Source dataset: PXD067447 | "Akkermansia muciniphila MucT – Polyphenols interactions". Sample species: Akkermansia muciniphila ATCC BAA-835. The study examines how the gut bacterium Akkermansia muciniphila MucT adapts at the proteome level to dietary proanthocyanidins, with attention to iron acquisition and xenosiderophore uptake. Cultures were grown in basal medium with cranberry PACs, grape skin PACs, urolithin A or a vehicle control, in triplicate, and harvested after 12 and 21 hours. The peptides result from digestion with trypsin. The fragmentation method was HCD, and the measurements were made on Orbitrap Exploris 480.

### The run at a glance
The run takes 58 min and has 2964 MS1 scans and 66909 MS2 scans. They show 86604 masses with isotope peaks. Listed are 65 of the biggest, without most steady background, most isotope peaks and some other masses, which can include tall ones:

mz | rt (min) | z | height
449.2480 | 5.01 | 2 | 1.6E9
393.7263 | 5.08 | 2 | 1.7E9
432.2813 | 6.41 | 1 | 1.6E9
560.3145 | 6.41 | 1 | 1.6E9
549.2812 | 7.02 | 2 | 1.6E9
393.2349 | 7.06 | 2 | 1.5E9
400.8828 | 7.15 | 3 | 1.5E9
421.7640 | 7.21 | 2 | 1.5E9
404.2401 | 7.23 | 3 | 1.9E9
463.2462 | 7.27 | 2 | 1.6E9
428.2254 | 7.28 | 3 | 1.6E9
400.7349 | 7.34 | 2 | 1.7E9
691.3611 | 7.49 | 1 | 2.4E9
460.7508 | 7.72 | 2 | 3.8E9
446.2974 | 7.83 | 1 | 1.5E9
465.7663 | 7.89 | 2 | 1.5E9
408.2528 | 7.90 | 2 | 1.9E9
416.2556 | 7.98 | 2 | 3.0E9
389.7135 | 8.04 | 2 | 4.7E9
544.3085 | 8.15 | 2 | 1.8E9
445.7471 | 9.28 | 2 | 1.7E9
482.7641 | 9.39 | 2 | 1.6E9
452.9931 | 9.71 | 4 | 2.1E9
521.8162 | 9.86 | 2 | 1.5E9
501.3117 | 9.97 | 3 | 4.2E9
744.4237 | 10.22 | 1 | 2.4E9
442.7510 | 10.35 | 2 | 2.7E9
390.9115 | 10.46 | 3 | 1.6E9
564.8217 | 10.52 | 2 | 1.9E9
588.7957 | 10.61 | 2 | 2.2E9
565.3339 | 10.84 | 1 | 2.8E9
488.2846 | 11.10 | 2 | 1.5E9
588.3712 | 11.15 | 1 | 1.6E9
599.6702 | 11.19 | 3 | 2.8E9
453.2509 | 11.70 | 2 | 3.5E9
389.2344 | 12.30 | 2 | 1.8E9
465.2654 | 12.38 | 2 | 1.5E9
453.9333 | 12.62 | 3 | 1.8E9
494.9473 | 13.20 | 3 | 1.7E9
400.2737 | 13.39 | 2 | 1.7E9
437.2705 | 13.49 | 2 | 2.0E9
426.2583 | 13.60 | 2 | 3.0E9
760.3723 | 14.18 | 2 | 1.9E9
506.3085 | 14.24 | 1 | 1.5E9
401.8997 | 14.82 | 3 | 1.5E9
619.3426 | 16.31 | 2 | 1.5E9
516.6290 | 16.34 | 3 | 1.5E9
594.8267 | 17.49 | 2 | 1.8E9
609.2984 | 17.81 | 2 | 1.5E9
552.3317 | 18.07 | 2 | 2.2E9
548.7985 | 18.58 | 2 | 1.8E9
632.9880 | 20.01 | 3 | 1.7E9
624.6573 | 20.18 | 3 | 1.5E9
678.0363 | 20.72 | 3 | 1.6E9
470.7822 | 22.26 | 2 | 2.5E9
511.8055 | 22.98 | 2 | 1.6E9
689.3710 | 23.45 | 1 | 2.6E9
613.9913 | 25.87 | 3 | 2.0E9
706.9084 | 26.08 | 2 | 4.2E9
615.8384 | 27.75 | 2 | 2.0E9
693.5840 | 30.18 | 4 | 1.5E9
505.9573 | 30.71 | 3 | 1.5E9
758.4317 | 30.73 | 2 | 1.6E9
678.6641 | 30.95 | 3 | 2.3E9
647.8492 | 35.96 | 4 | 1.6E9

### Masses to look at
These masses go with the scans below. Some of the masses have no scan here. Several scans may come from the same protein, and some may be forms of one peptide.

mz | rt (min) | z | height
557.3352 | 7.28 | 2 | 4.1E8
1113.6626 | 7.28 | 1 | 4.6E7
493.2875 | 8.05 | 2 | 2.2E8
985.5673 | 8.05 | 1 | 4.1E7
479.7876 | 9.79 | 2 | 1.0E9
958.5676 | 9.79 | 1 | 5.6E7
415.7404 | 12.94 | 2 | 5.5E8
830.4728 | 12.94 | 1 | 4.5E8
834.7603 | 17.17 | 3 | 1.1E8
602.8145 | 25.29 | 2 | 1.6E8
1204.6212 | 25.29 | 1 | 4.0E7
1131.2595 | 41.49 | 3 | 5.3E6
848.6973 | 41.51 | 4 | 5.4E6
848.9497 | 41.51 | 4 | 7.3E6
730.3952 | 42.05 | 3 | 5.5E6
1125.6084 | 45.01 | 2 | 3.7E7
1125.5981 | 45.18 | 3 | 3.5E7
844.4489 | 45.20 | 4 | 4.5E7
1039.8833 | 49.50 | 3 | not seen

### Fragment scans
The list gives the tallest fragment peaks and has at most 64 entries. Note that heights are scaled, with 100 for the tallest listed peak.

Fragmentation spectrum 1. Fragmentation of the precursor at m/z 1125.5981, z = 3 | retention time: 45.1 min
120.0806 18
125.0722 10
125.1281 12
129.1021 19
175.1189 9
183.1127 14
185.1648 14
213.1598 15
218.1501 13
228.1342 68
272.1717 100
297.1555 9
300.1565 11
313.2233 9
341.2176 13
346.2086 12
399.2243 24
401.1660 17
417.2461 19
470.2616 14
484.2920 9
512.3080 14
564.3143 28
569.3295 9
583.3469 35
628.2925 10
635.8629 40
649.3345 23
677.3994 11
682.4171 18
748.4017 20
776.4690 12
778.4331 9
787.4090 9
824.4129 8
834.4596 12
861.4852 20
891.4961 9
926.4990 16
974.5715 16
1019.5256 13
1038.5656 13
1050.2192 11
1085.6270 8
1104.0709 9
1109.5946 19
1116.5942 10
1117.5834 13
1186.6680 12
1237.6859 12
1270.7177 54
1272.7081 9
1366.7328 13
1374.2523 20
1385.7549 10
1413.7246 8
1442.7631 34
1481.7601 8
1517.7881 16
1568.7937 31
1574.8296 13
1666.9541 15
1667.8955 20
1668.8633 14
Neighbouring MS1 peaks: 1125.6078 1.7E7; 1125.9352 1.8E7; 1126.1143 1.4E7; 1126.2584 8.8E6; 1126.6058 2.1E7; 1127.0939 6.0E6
What each peak is:
120.0806 → F immonium
129.1021 → y1-H2O
228.1342 → b3
297.1555 → internal PAQ
313.2233 → a4
341.2176 → b4
401.1660 → internal IGDD
628.2925 → b7
635.8629 → y11++
649.3345 → y5
748.4017 → y6
778.4331 → y14++
824.4129 → b9
861.4852 → y7
974.5715 → y8
1270.7177 → y11
1374.2523 → y25++
1385.7549 → y12
1413.7246 → b14
1442.7631 → y13
1517.7881 → y28++
What it could be: {"GAVIGDDPVFSKNIASFTIGDPAQLLVNMKEK": "probable"}
From: Uncharacterized protein (Amuc_1569, B2ULK3)
Probable co-eluting peptide: VLADLAVSDEKAFDVIFAQAK [z=2] - b2 213.1598, y2 218.1501, y3 346.2086, b4 399.2243, y4 417.2461, b5 512.3080, y5 564.3143, b6 583.3469, y6 677.3994, b7 682.4171, y7 776.4690, y8 891.4961, y9 1038.5656, y10 1109.5946, y11 1237.6859, y12 1366.7328, y13 1481.7601, y14 1568.7937

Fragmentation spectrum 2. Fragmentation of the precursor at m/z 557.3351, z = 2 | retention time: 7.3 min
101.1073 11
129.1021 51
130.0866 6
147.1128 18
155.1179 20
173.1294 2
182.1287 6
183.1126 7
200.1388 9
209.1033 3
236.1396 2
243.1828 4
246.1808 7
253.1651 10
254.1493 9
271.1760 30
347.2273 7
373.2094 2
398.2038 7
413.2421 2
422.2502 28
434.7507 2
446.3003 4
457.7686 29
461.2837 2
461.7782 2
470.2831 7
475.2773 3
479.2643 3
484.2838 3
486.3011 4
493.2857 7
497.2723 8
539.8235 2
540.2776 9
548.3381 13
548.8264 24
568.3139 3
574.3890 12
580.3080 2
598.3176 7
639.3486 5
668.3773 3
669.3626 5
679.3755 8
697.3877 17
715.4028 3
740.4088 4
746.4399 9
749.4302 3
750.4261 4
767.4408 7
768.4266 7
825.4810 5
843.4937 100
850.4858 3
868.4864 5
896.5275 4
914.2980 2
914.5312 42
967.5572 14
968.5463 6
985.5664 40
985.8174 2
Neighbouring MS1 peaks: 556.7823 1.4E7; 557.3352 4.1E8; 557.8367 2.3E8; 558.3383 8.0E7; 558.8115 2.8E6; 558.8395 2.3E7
What each peak is:
101.1073 → a1
129.1021 → y1-H2O
130.0866 → y1-NH3
147.1128 → y1
182.1287 → b2-H2O
183.1126 → b2-NH3
200.1388 → b2
243.1828 → a3
246.1808 → y2
253.1651 → b3-H2O
254.1493 → b3-NH3
271.1760 → b3
347.2273 → y3
398.2038 → internal PGDK
413.2421 → y8-H2O++
422.2502 → y8++
434.7507 → b9++
446.3003 → y4
457.7686 → y9++
475.2773 → b10-H2O++
484.2838 → b10++
493.2857 → y10++
497.2723 → internal PGDKV
540.2776 → b6
548.8264 → parent-NH3++
574.3890 → y5
598.3176 → internal PGDKVT
668.3773 → b7
746.4399 → y7
749.4302 → b8-H2O
767.4408 → b8
825.4810 → y8-H2O
843.4937 → y8
850.4858 → b9-H2O
868.4864 → b9
896.5275 → y9-H2O
914.5312 → y9
967.5572 → b10
968.5463 → y10-NH3
985.5664 → y10
What it could be: {"KAAPGDKVTVK": "secure"}
From: Uncharacterized protein (Amuc_1569, B2ULK3)

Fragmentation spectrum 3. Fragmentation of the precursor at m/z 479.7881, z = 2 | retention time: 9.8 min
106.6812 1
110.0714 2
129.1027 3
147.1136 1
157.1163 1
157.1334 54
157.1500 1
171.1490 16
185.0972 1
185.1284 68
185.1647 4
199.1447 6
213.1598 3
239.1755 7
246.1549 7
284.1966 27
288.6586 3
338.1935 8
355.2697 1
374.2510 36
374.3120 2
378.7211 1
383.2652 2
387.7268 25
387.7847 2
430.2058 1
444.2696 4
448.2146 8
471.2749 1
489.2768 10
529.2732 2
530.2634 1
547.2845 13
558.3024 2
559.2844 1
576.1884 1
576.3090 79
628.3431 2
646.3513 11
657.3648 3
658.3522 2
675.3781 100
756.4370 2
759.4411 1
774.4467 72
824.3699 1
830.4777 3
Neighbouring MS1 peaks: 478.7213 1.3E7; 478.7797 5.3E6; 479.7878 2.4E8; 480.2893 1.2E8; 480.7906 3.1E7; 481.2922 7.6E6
What each peak is:
129.1027 → y1-H2O
147.1136 → y1
157.1334 → a2
171.1490 → internal VV-CO
185.1284 → b2
185.1647 → internal LV-CO
199.1447 → internal VV
213.1598 → internal LV
284.1966 → b3
288.6586 → y5++
338.1935 → y6++
355.2697 → a4
374.2510 → y3
378.7211 → y7-H2O++
383.2652 → b4
387.7268 → y7++
430.2058 → internal SDAR
444.2696 → y8++
471.2749 → parent-NH3++
489.2768 → y4
558.3024 → y5-H2O
559.2844 → y5-NH3
576.3090 → y5
657.3648 → y6-H2O
658.3522 → y6-NH3
675.3781 → y6
756.4370 → y7-H2O
774.4467 → y7
What it could be: {"ALVVSDARK": "secure"}
From: Uncharacterized protein (Amuc_1569, B2ULK3)

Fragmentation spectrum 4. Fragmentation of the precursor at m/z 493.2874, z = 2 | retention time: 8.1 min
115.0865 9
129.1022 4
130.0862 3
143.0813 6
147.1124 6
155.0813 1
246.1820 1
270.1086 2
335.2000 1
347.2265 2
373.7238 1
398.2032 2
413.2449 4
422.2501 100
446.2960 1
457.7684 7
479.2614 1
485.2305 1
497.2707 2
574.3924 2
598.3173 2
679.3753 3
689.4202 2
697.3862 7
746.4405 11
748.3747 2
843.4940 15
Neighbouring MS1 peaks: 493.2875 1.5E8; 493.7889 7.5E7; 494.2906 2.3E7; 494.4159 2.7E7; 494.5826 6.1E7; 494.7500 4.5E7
Relative to scan 2, this peptide measures about 128.10 Da lighter. Shared peaks include that scan's y2, y3, y4, y5, y7, y8, y8++ and y9++. Moved by the same mass: scan 2's b3 to 143.0813 (b2 here).
What each peak is:
115.0865 → a2
129.1022 → y1-H2O
130.0862 → y1-NH3
143.0813 → b2
147.1124 → y1
155.0813 → internal PG
246.1820 → y2
270.1086 → internal PGD
347.2265 → y3
373.7238 → y7++
398.2032 → internal PGDK
413.2449 → y8-H2O++
422.2501 → y8++
446.2960 → y4
457.7684 → y9++
497.2707 → internal PGDKV
574.3924 → y5
598.3173 → internal PGDKVT
689.4202 → y6
746.4405 → y7
843.4940 → y8
What it could be: {"AAPGDKVTVK": "secure"}
From: Uncharacterized protein (Amuc_1569, B2ULK3)

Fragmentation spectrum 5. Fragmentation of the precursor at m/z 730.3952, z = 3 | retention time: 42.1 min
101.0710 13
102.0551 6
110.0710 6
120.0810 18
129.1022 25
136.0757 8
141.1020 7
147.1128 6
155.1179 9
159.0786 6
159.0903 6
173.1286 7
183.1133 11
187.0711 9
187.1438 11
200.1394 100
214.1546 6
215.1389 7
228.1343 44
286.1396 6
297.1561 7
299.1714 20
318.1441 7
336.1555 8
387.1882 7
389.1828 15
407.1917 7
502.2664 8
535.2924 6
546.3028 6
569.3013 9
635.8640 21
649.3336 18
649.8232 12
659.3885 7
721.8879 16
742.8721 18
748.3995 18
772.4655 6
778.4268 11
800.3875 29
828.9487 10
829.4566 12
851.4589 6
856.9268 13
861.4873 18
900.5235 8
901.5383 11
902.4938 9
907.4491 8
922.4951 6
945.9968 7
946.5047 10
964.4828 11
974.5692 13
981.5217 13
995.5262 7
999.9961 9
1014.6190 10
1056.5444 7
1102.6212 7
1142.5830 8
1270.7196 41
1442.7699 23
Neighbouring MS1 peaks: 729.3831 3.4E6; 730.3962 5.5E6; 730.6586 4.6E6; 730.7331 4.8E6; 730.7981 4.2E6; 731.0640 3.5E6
Relative to scan 1, the neutral mass is about 1185.61 Da lighter. The peaks in common include scan 1's y5, y6, y7, y8, y11, y11++, y13 and y14++.
What each peak is:
101.0710 → Q immonium
102.0551 → E immonium
120.0810 → F immonium
129.1022 → y1-H2O
147.1128 → y1
187.1438 → internal TI-CO
200.1394 → a2
215.1389 → internal TI
228.1343 → b2
286.1396 → internal IGD
297.1561 → internal PAQ
299.1714 → b3
318.1441 → internal SFT-H2O
336.1555 → internal SFT
387.1882 → internal TIGD
389.1828 → internal MKE
407.1917 → internal ASFT
535.2924 → y4
635.8640 → y11++
649.3336 → y5
721.8879 → y13++
748.3995 → y6
778.4268 → y14++
828.9487 → y15++
829.4566 → y15++ isotope
861.4873 → y7
902.4938 → y16++
945.9968 → y17++
946.5047 → y17++ isotope
974.5692 → y8
981.5217 → y18++
1102.6212 → y9
1270.7196 → y11
1442.7699 → y13
What it could be: {"NIASFTIGDPAQLLVNMKEK": "secure"}
From: Uncharacterized protein (Amuc_1569, B2ULK3)

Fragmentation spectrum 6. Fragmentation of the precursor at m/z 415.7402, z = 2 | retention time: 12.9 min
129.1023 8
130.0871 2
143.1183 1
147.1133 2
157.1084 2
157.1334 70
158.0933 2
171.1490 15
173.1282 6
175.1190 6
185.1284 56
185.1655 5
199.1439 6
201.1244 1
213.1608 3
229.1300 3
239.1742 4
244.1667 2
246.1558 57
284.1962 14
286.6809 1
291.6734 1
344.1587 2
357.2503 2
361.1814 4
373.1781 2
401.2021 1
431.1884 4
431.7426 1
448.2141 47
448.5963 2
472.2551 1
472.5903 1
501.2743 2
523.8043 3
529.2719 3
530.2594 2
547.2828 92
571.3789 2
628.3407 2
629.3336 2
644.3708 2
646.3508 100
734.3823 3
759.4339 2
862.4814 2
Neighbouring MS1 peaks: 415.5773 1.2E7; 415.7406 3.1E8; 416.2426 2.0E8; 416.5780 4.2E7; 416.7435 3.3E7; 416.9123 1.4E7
Compared with scan 3, this peptide measures about 128.10 Da lighter. Recurring here: scan 3's b2 and b3. Shifted by that mass: that scan's y3 to 246.1558 (y2 here), y4 to 361.1814 (y3 here), y5 to 448.2141 (y4 here), y6 to 547.2828 (y5 here), y7 to 646.3508 (y6 here).
What each peak is:
157.1084 → y1-H2O
157.1334 → a2
158.0933 → y1-NH3
171.1490 → internal VV-CO
175.1190 → y1
185.1284 → b2
185.1655 → internal LV-CO
199.1439 → internal VV
213.1608 → internal LV
229.1300 → y2-NH3
246.1558 → y2
284.1962 → b3
344.1587 → y3-NH3
361.1814 → y3
401.2021 → internal VVSD
431.1884 → y4-NH3
448.2141 → y4
529.2719 → y5-H2O
530.2594 → y5-NH3
547.2828 → y5
628.3407 → y6-H2O
646.3508 → y6
759.4339 → y7
What it could be: {"ALVVSDAR": "secure"}
From: Uncharacterized protein (Amuc_1569, B2ULK3)

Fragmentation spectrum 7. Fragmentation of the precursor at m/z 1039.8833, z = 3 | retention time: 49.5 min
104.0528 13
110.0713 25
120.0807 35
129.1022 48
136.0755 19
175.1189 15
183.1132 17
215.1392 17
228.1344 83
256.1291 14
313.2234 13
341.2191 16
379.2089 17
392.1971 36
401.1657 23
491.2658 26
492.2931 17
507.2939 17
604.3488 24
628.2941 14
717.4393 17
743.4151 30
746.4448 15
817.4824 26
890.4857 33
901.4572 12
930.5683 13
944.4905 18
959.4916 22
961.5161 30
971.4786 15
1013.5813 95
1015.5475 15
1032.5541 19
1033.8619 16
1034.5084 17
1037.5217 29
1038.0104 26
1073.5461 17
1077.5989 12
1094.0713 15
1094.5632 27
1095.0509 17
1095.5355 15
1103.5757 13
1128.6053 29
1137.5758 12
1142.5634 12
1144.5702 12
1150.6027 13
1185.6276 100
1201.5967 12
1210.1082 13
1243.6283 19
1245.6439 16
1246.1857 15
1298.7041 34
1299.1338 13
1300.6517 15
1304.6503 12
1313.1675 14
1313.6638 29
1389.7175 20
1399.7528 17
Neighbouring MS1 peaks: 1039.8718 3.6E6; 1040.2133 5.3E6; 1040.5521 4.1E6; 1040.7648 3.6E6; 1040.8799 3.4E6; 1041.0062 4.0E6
Compared with scan 1, this peptide measures about 257.14 Da lighter. The peaks in common include that scan's b3, b4 and b7. Shifted by that mass: that scan's y5 to 392.1971 (y3 here), y6 to 491.2658 (y4 here), y7 to 604.3488 (y5 here), y8 to 717.4393 (y6 here), y11 to 1013.5813 (y9 here).
What each peak is:
104.0528 → M immonium
120.0807 → F immonium
129.1022 → y1-H2O
215.1392 → internal TI
228.1344 → b3
313.2234 → a4
341.2191 → b4
392.1971 → y3
401.1657 → internal IGDD
491.2658 → y4
507.2939 → y9++
604.3488 → y5
628.2941 → b7
717.4393 → y6
901.4572 → b18-H2O++
971.4786 → b10
1013.5813 → y9
1128.6053 → y10
1185.6276 → y11
1298.7041 → y12
1300.6517 → b13
1399.7528 → y13
What it could be: {"GAVIGDDPVFSKNIASFTIGDPAQLLVNMK": "probable"}
From: Uncharacterized protein (Amuc_1569, B2ULK3)

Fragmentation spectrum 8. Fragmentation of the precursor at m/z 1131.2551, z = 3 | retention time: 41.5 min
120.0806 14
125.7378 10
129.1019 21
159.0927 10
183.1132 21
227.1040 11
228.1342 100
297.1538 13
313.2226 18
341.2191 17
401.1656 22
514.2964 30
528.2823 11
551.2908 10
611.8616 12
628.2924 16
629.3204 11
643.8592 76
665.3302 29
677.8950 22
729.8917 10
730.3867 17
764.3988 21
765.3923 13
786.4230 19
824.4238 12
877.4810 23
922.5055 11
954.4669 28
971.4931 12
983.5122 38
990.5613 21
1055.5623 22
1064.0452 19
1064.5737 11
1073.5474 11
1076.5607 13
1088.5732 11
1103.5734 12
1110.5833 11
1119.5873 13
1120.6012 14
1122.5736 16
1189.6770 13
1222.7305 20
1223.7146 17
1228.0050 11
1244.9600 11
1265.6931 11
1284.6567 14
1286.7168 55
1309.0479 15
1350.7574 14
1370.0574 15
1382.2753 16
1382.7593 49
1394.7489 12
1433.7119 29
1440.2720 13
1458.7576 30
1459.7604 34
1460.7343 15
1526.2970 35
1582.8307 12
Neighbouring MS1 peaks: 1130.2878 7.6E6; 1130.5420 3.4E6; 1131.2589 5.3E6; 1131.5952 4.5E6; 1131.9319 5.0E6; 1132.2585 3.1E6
Relative to scan 1, the neutral mass is about 16.97 Da heavier. Shared peaks include scan 1's b3, b4, b7 and b9. Shifted by that mass, divided by the ion's charge: scan 1's y25++ to 1382.7593, y28++ to 1526.2970.
What each peak is:
120.0806 → F immonium
129.1019 → y1-H2O
228.1342 → b3
297.1538 → internal PAQ
313.2226 → a4
341.2191 → b4
401.1656 → internal IGDD
551.2908 → y4
611.8616 → y11-CH4SO++
628.2924 → b7
643.8592 → y11++
665.3302 → y5
729.8917 → y13++
730.3867 → y13++ isotope
764.3988 → y6
786.4230 → y14++
824.4238 → b9
877.4810 → y7
971.4931 → b10
990.5613 → y8
1088.5732 → y30+++
1103.5734 → y20++
1189.6770 → y10
1284.6567 → y23++
1286.7168 → y11
1382.7593 → y25++
1440.2720 → y26++
1458.7576 → y13
1459.7604 → y13 isotope
1526.2970 → y28++
1582.8307 → y29++
What it could be: {"GAVIGDDPVFSKN[+0.9840]IASFTIGDPAQLLVNM[+15.9949]KEK": "probable"}
From: Uncharacterized protein (Amuc_1569, B2ULK3)

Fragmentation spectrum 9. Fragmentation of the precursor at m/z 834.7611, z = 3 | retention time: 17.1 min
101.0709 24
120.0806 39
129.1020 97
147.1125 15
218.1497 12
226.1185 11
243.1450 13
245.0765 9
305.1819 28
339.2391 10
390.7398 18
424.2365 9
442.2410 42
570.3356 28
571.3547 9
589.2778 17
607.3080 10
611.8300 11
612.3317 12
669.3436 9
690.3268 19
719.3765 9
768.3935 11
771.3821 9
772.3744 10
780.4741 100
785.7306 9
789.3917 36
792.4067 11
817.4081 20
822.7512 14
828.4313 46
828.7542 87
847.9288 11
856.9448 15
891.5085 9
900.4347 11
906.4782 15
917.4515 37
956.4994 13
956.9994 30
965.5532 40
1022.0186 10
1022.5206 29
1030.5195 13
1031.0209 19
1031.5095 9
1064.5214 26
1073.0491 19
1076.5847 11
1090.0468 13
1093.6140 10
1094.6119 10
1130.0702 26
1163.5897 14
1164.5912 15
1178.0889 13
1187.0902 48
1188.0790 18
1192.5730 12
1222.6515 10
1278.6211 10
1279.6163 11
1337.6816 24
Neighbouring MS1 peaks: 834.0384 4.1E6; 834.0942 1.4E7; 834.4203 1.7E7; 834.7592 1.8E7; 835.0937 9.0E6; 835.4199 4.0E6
What each peak is:
101.0709 → Q immonium
120.0806 → F immonium
129.1020 → y1-H2O
147.1125 → y1
218.1497 → y2
226.1185 → b2-NH3
243.1450 → b2
305.1819 → y3
339.2391 → internal PIK
390.7398 → y7++
442.2410 → y4
570.3356 → y5
780.4741 → y7
828.7542 → parent-H2O+++
891.5085 → y8-NH3
965.5532 → y9
1064.5214 → y19-H2O++
1076.5847 → y10-NH3
1093.6140 → y10
1094.6119 → y10 isotope
What it could be: {"KNNTM[+15.9949]TVQFVDDQGQPIKHSAK": "probable"}
From: a variant or close relative of Uncharacterized protein (Amuc_1569, B2ULK3)

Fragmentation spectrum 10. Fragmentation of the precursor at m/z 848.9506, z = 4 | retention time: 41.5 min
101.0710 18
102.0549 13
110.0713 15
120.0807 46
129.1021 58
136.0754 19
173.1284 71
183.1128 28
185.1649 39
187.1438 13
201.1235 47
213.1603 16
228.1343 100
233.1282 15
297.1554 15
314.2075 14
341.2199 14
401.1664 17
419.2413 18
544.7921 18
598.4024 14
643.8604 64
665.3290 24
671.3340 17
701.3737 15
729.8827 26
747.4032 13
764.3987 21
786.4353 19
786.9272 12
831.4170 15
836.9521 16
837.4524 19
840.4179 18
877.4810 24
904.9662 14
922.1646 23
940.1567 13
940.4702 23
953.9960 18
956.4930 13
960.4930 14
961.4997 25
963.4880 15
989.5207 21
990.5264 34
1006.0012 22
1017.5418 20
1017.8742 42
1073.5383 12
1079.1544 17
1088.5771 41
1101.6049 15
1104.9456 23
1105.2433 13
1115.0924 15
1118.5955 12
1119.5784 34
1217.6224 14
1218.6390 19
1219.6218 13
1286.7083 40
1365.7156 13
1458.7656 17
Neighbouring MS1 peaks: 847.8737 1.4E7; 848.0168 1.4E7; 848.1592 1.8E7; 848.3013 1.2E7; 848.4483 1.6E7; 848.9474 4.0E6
What each peak is:
101.0710 → a2
102.0549 → E immonium
120.0807 → F immonium
129.1021 → y1-H2O
228.1343 → b3
297.1554 → internal PAQ
341.2199 → b4
401.1664 → internal IGDD
643.8604 → y11++
665.3290 → y5
701.3737 → y12++
729.8827 → y13++
764.3987 → y6
786.4353 → y14++
836.9521 → y15++
837.4524 → y15++ isotope
877.4810 → y7
953.9960 → y17++
989.5207 → y18++
1101.6049 → y9-NH3
1286.7083 → y11
1458.7656 → y13
What it could be: {"GAVIGDDPVFSKNIASFTIGDPAQLLVNM[+15.9949]KEK as its M+2 isotope": "probable"}
From: Uncharacterized protein (Amuc_1569, B2ULK3)

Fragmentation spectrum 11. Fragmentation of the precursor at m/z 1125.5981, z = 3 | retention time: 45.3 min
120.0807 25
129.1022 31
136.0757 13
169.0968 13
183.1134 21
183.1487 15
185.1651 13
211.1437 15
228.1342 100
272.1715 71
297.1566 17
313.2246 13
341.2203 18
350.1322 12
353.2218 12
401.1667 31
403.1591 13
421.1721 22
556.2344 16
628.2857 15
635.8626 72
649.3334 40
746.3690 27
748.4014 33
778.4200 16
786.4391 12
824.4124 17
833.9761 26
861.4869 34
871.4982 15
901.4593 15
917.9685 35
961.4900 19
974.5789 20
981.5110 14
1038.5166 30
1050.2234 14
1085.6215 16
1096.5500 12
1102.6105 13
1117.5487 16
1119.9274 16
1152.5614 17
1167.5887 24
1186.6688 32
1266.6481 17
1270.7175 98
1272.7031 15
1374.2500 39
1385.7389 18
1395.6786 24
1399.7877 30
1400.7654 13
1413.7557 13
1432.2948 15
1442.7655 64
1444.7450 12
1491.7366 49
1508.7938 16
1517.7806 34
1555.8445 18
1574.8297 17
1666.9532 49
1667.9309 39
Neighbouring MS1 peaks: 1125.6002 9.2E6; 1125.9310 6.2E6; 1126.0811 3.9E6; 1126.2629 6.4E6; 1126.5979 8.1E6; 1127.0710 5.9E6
Same precursor as scan 1 and at about the same time. The peaks in common include that scan's y8, y11, y11++, y12, y13, y14++, y25++ and y28++.
What each peak is:
120.0807 → F immonium
129.1022 → y1-H2O
169.0968 → internal PA
228.1342 → b3
297.1566 → internal PAQ
313.2246 → a4
341.2203 → b4
401.1667 → internal IGDD
628.2857 → b7
635.8626 → y11++
649.3334 → y5
748.4014 → y6
778.4200 → y14++
824.4124 → b9
861.4869 → y7
901.4593 → b18-H2O++
974.5789 → y8
981.5110 → y18++
1085.6215 → y9-NH3
1102.6105 → y9
1119.9274 → parent-NH3+++
1270.7175 → y11
1374.2500 → y25++
1385.7389 → y12
1413.7557 → b14
1442.7655 → y13
1508.7938 → y28-H2O++
1517.7806 → y28++
1555.8445 → y14
What it could be: {"GAVIGDDPVFSKNIASFTIGDPAQLLVNMKEK": "probable"}
From: Uncharacterized protein (Amuc_1569, B2ULK3)

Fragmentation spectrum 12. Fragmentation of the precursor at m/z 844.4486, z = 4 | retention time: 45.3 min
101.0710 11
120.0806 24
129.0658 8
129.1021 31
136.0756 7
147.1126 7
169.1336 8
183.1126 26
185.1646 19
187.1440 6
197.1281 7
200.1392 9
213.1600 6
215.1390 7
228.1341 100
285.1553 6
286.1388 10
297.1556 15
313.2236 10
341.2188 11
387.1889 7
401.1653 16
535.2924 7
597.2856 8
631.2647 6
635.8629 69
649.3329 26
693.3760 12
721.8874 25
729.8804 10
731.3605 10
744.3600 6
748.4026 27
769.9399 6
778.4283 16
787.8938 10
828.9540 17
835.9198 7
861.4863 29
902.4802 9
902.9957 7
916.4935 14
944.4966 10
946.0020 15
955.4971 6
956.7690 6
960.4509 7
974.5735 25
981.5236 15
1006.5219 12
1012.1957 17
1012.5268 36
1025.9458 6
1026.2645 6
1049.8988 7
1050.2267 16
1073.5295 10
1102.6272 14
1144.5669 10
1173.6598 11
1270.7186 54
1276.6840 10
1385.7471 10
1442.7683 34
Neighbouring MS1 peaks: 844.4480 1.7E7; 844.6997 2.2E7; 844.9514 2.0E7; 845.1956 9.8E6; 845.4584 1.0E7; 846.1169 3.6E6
The same neutral mass as scan 1, in a different charge state and at about the same time. Recurring here: scan 1's y6, y7, y8, y11, y11++, y12, y13 and y14++.
What each peak is:
101.0710 → a2
120.0806 → F immonium
129.0658 → b2
129.1021 → y1-H2O
147.1126 → y1
169.1336 → internal PV-CO
185.1646 → internal VI-CO
187.1440 → internal TI-CO
197.1281 → internal PV
200.1392 → a3
213.1600 → internal VI
215.1390 → internal TI
228.1341 → b3
286.1388 → internal IGD
297.1556 → internal PAQ
313.2236 → a4
341.2188 → b4
387.1889 → internal TIGD
401.1653 → internal IGDD
535.2924 → y4
635.8629 → y11++
649.3329 → y5
693.3760 → y12++
721.8874 → y13++
748.4026 → y6
778.4283 → y14++
828.9540 → y15++
861.4863 → y7
902.4802 → y16++
916.4935 → y25+++
946.0020 → y17++
974.5735 → y8
981.5236 → y18++
1012.1957 → y28+++
1012.5268 → y28+++ isotope
1102.6272 → y9
1173.6598 → y10
1270.7186 → y11
1385.7471 → y12
1442.7683 → y13
What it could be: {"GAVIGDDPVFSKNIASFTIGDPAQLLVNMKEK": "secure"}
From: Uncharacterized protein (Amuc_1569, B2ULK3)

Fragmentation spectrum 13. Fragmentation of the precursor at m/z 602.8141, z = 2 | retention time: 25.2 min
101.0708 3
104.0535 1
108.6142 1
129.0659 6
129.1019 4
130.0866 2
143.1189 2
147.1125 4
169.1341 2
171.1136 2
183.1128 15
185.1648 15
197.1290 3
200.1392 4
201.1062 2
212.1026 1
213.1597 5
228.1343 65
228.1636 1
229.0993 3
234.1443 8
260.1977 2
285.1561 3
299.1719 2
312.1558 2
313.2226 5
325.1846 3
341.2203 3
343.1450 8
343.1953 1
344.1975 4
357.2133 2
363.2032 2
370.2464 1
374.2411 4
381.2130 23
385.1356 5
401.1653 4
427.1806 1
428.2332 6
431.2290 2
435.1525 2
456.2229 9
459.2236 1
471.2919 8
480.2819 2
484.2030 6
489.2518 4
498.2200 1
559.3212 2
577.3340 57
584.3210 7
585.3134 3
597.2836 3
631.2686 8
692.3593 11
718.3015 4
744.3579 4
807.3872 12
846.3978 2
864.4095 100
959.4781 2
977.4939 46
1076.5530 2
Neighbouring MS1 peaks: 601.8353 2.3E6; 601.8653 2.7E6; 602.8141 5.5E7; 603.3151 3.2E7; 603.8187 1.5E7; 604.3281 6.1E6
Relative to scan 12, the neutral mass is about 2170.15 Da lighter. Shared peaks include that scan's b2, b3, b4 and y1.
What each peak is:
101.0708 → a2
129.0659 → b2
129.1019 → y1-H2O
130.0866 → y1-NH3
143.1189 → internal AV-CO
147.1125 → y1
169.1341 → internal PV-CO
171.1136 → internal AV
185.1648 → internal VI-CO
197.1290 → internal PV
200.1392 → a3
213.1597 → internal VI
228.1343 → b3
234.1443 → y2
312.1558 → internal DPV
313.2226 → a4
341.2203 → b4
344.1975 → internal PVF
363.2032 → y3-H2O
381.2130 → y3
385.1356 → internal GDDP
401.1653 → internal IGDD
427.1806 → internal DDPV
431.2290 → internal PVFS
459.2236 → internal DPVF
480.2819 → y4
489.2518 → y9++
559.3212 → y5-H2O
577.3340 → y5
692.3593 → y6
807.3872 → y7
846.3978 → y8-H2O
864.4095 → y8
959.4781 → y9-H2O
977.4939 → y9
1076.5530 → y10
What it could be: {"GAVIGDDPVFSK": "secure"}
From: Uncharacterized protein (Amuc_1569, B2ULK3)

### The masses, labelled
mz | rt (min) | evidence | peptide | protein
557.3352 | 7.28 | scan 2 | KAAPGDKVTVK | Uncharacterized protein (B2ULK3)
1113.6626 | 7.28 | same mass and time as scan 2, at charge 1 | KAAPGDKVTVK | Uncharacterized protein (B2ULK3)
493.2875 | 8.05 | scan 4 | AAPGDKVTVK | Uncharacterized protein (B2ULK3)
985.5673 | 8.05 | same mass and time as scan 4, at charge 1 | AAPGDKVTVK | Uncharacterized protein (B2ULK3)
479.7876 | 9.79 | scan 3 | ALVVSDARK | Uncharacterized protein (B2ULK3)
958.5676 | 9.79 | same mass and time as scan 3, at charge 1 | ALVVSDARK | Uncharacterized protein (B2ULK3)
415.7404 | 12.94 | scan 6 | ALVVSDAR | Uncharacterized protein (B2ULK3)
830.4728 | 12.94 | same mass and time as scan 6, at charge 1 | ALVVSDAR | Uncharacterized protein (B2ULK3)
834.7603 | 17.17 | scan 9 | KNNTM[+15.9949]TVQFVDDQGQPIKHSAK | a variant or close relative of Uncharacterized protein (B2ULK3)
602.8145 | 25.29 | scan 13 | GAVIGDDPVFSK | Uncharacterized protein (B2ULK3)
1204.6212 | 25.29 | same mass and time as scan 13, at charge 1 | GAVIGDDPVFSK | Uncharacterized protein (B2ULK3)
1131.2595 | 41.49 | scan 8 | GAVIGDDPVFSKN[+0.9840]IASFTIGDPAQLLVNM[+15.9949]KEK | Uncharacterized protein (B2ULK3)
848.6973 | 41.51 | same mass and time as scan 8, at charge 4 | GAVIGDDPVFSKN[+0.9840]IASFTIGDPAQLLVNM[+15.9949]KEK | Uncharacterized protein (B2ULK3)
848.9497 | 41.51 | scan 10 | GAVIGDDPVFSKNIASFTIGDPAQLLVNM[+15.9949]KEK as its M+2 isotope | Uncharacterized protein (B2ULK3)
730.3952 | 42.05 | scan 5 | NIASFTIGDPAQLLVNMKEK | Uncharacterized protein (B2ULK3)
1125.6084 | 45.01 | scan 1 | GAVIGDDPVFSKNIASFTIGDPAQLLVNMKEK | Uncharacterized protein (B2ULK3)
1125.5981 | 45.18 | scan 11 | GAVIGDDPVFSKNIASFTIGDPAQLLVNMKEK | Uncharacterized protein (B2ULK3)
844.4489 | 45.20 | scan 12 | GAVIGDDPVFSKNIASFTIGDPAQLLVNMKEK | Uncharacterized protein (B2ULK3)
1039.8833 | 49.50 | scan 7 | GAVIGDDPVFSKNIASFTIGDPAQLLVNMK | Uncharacterized protein (B2ULK3)

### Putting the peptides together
- Scans 1, 2, 3, 4, 5, 6, 7, 8, 9, 10, 11, 12 and 13: 9 peptides of Uncharacterized protein (Amuc_1569, B2ULK3) or of its close relatives.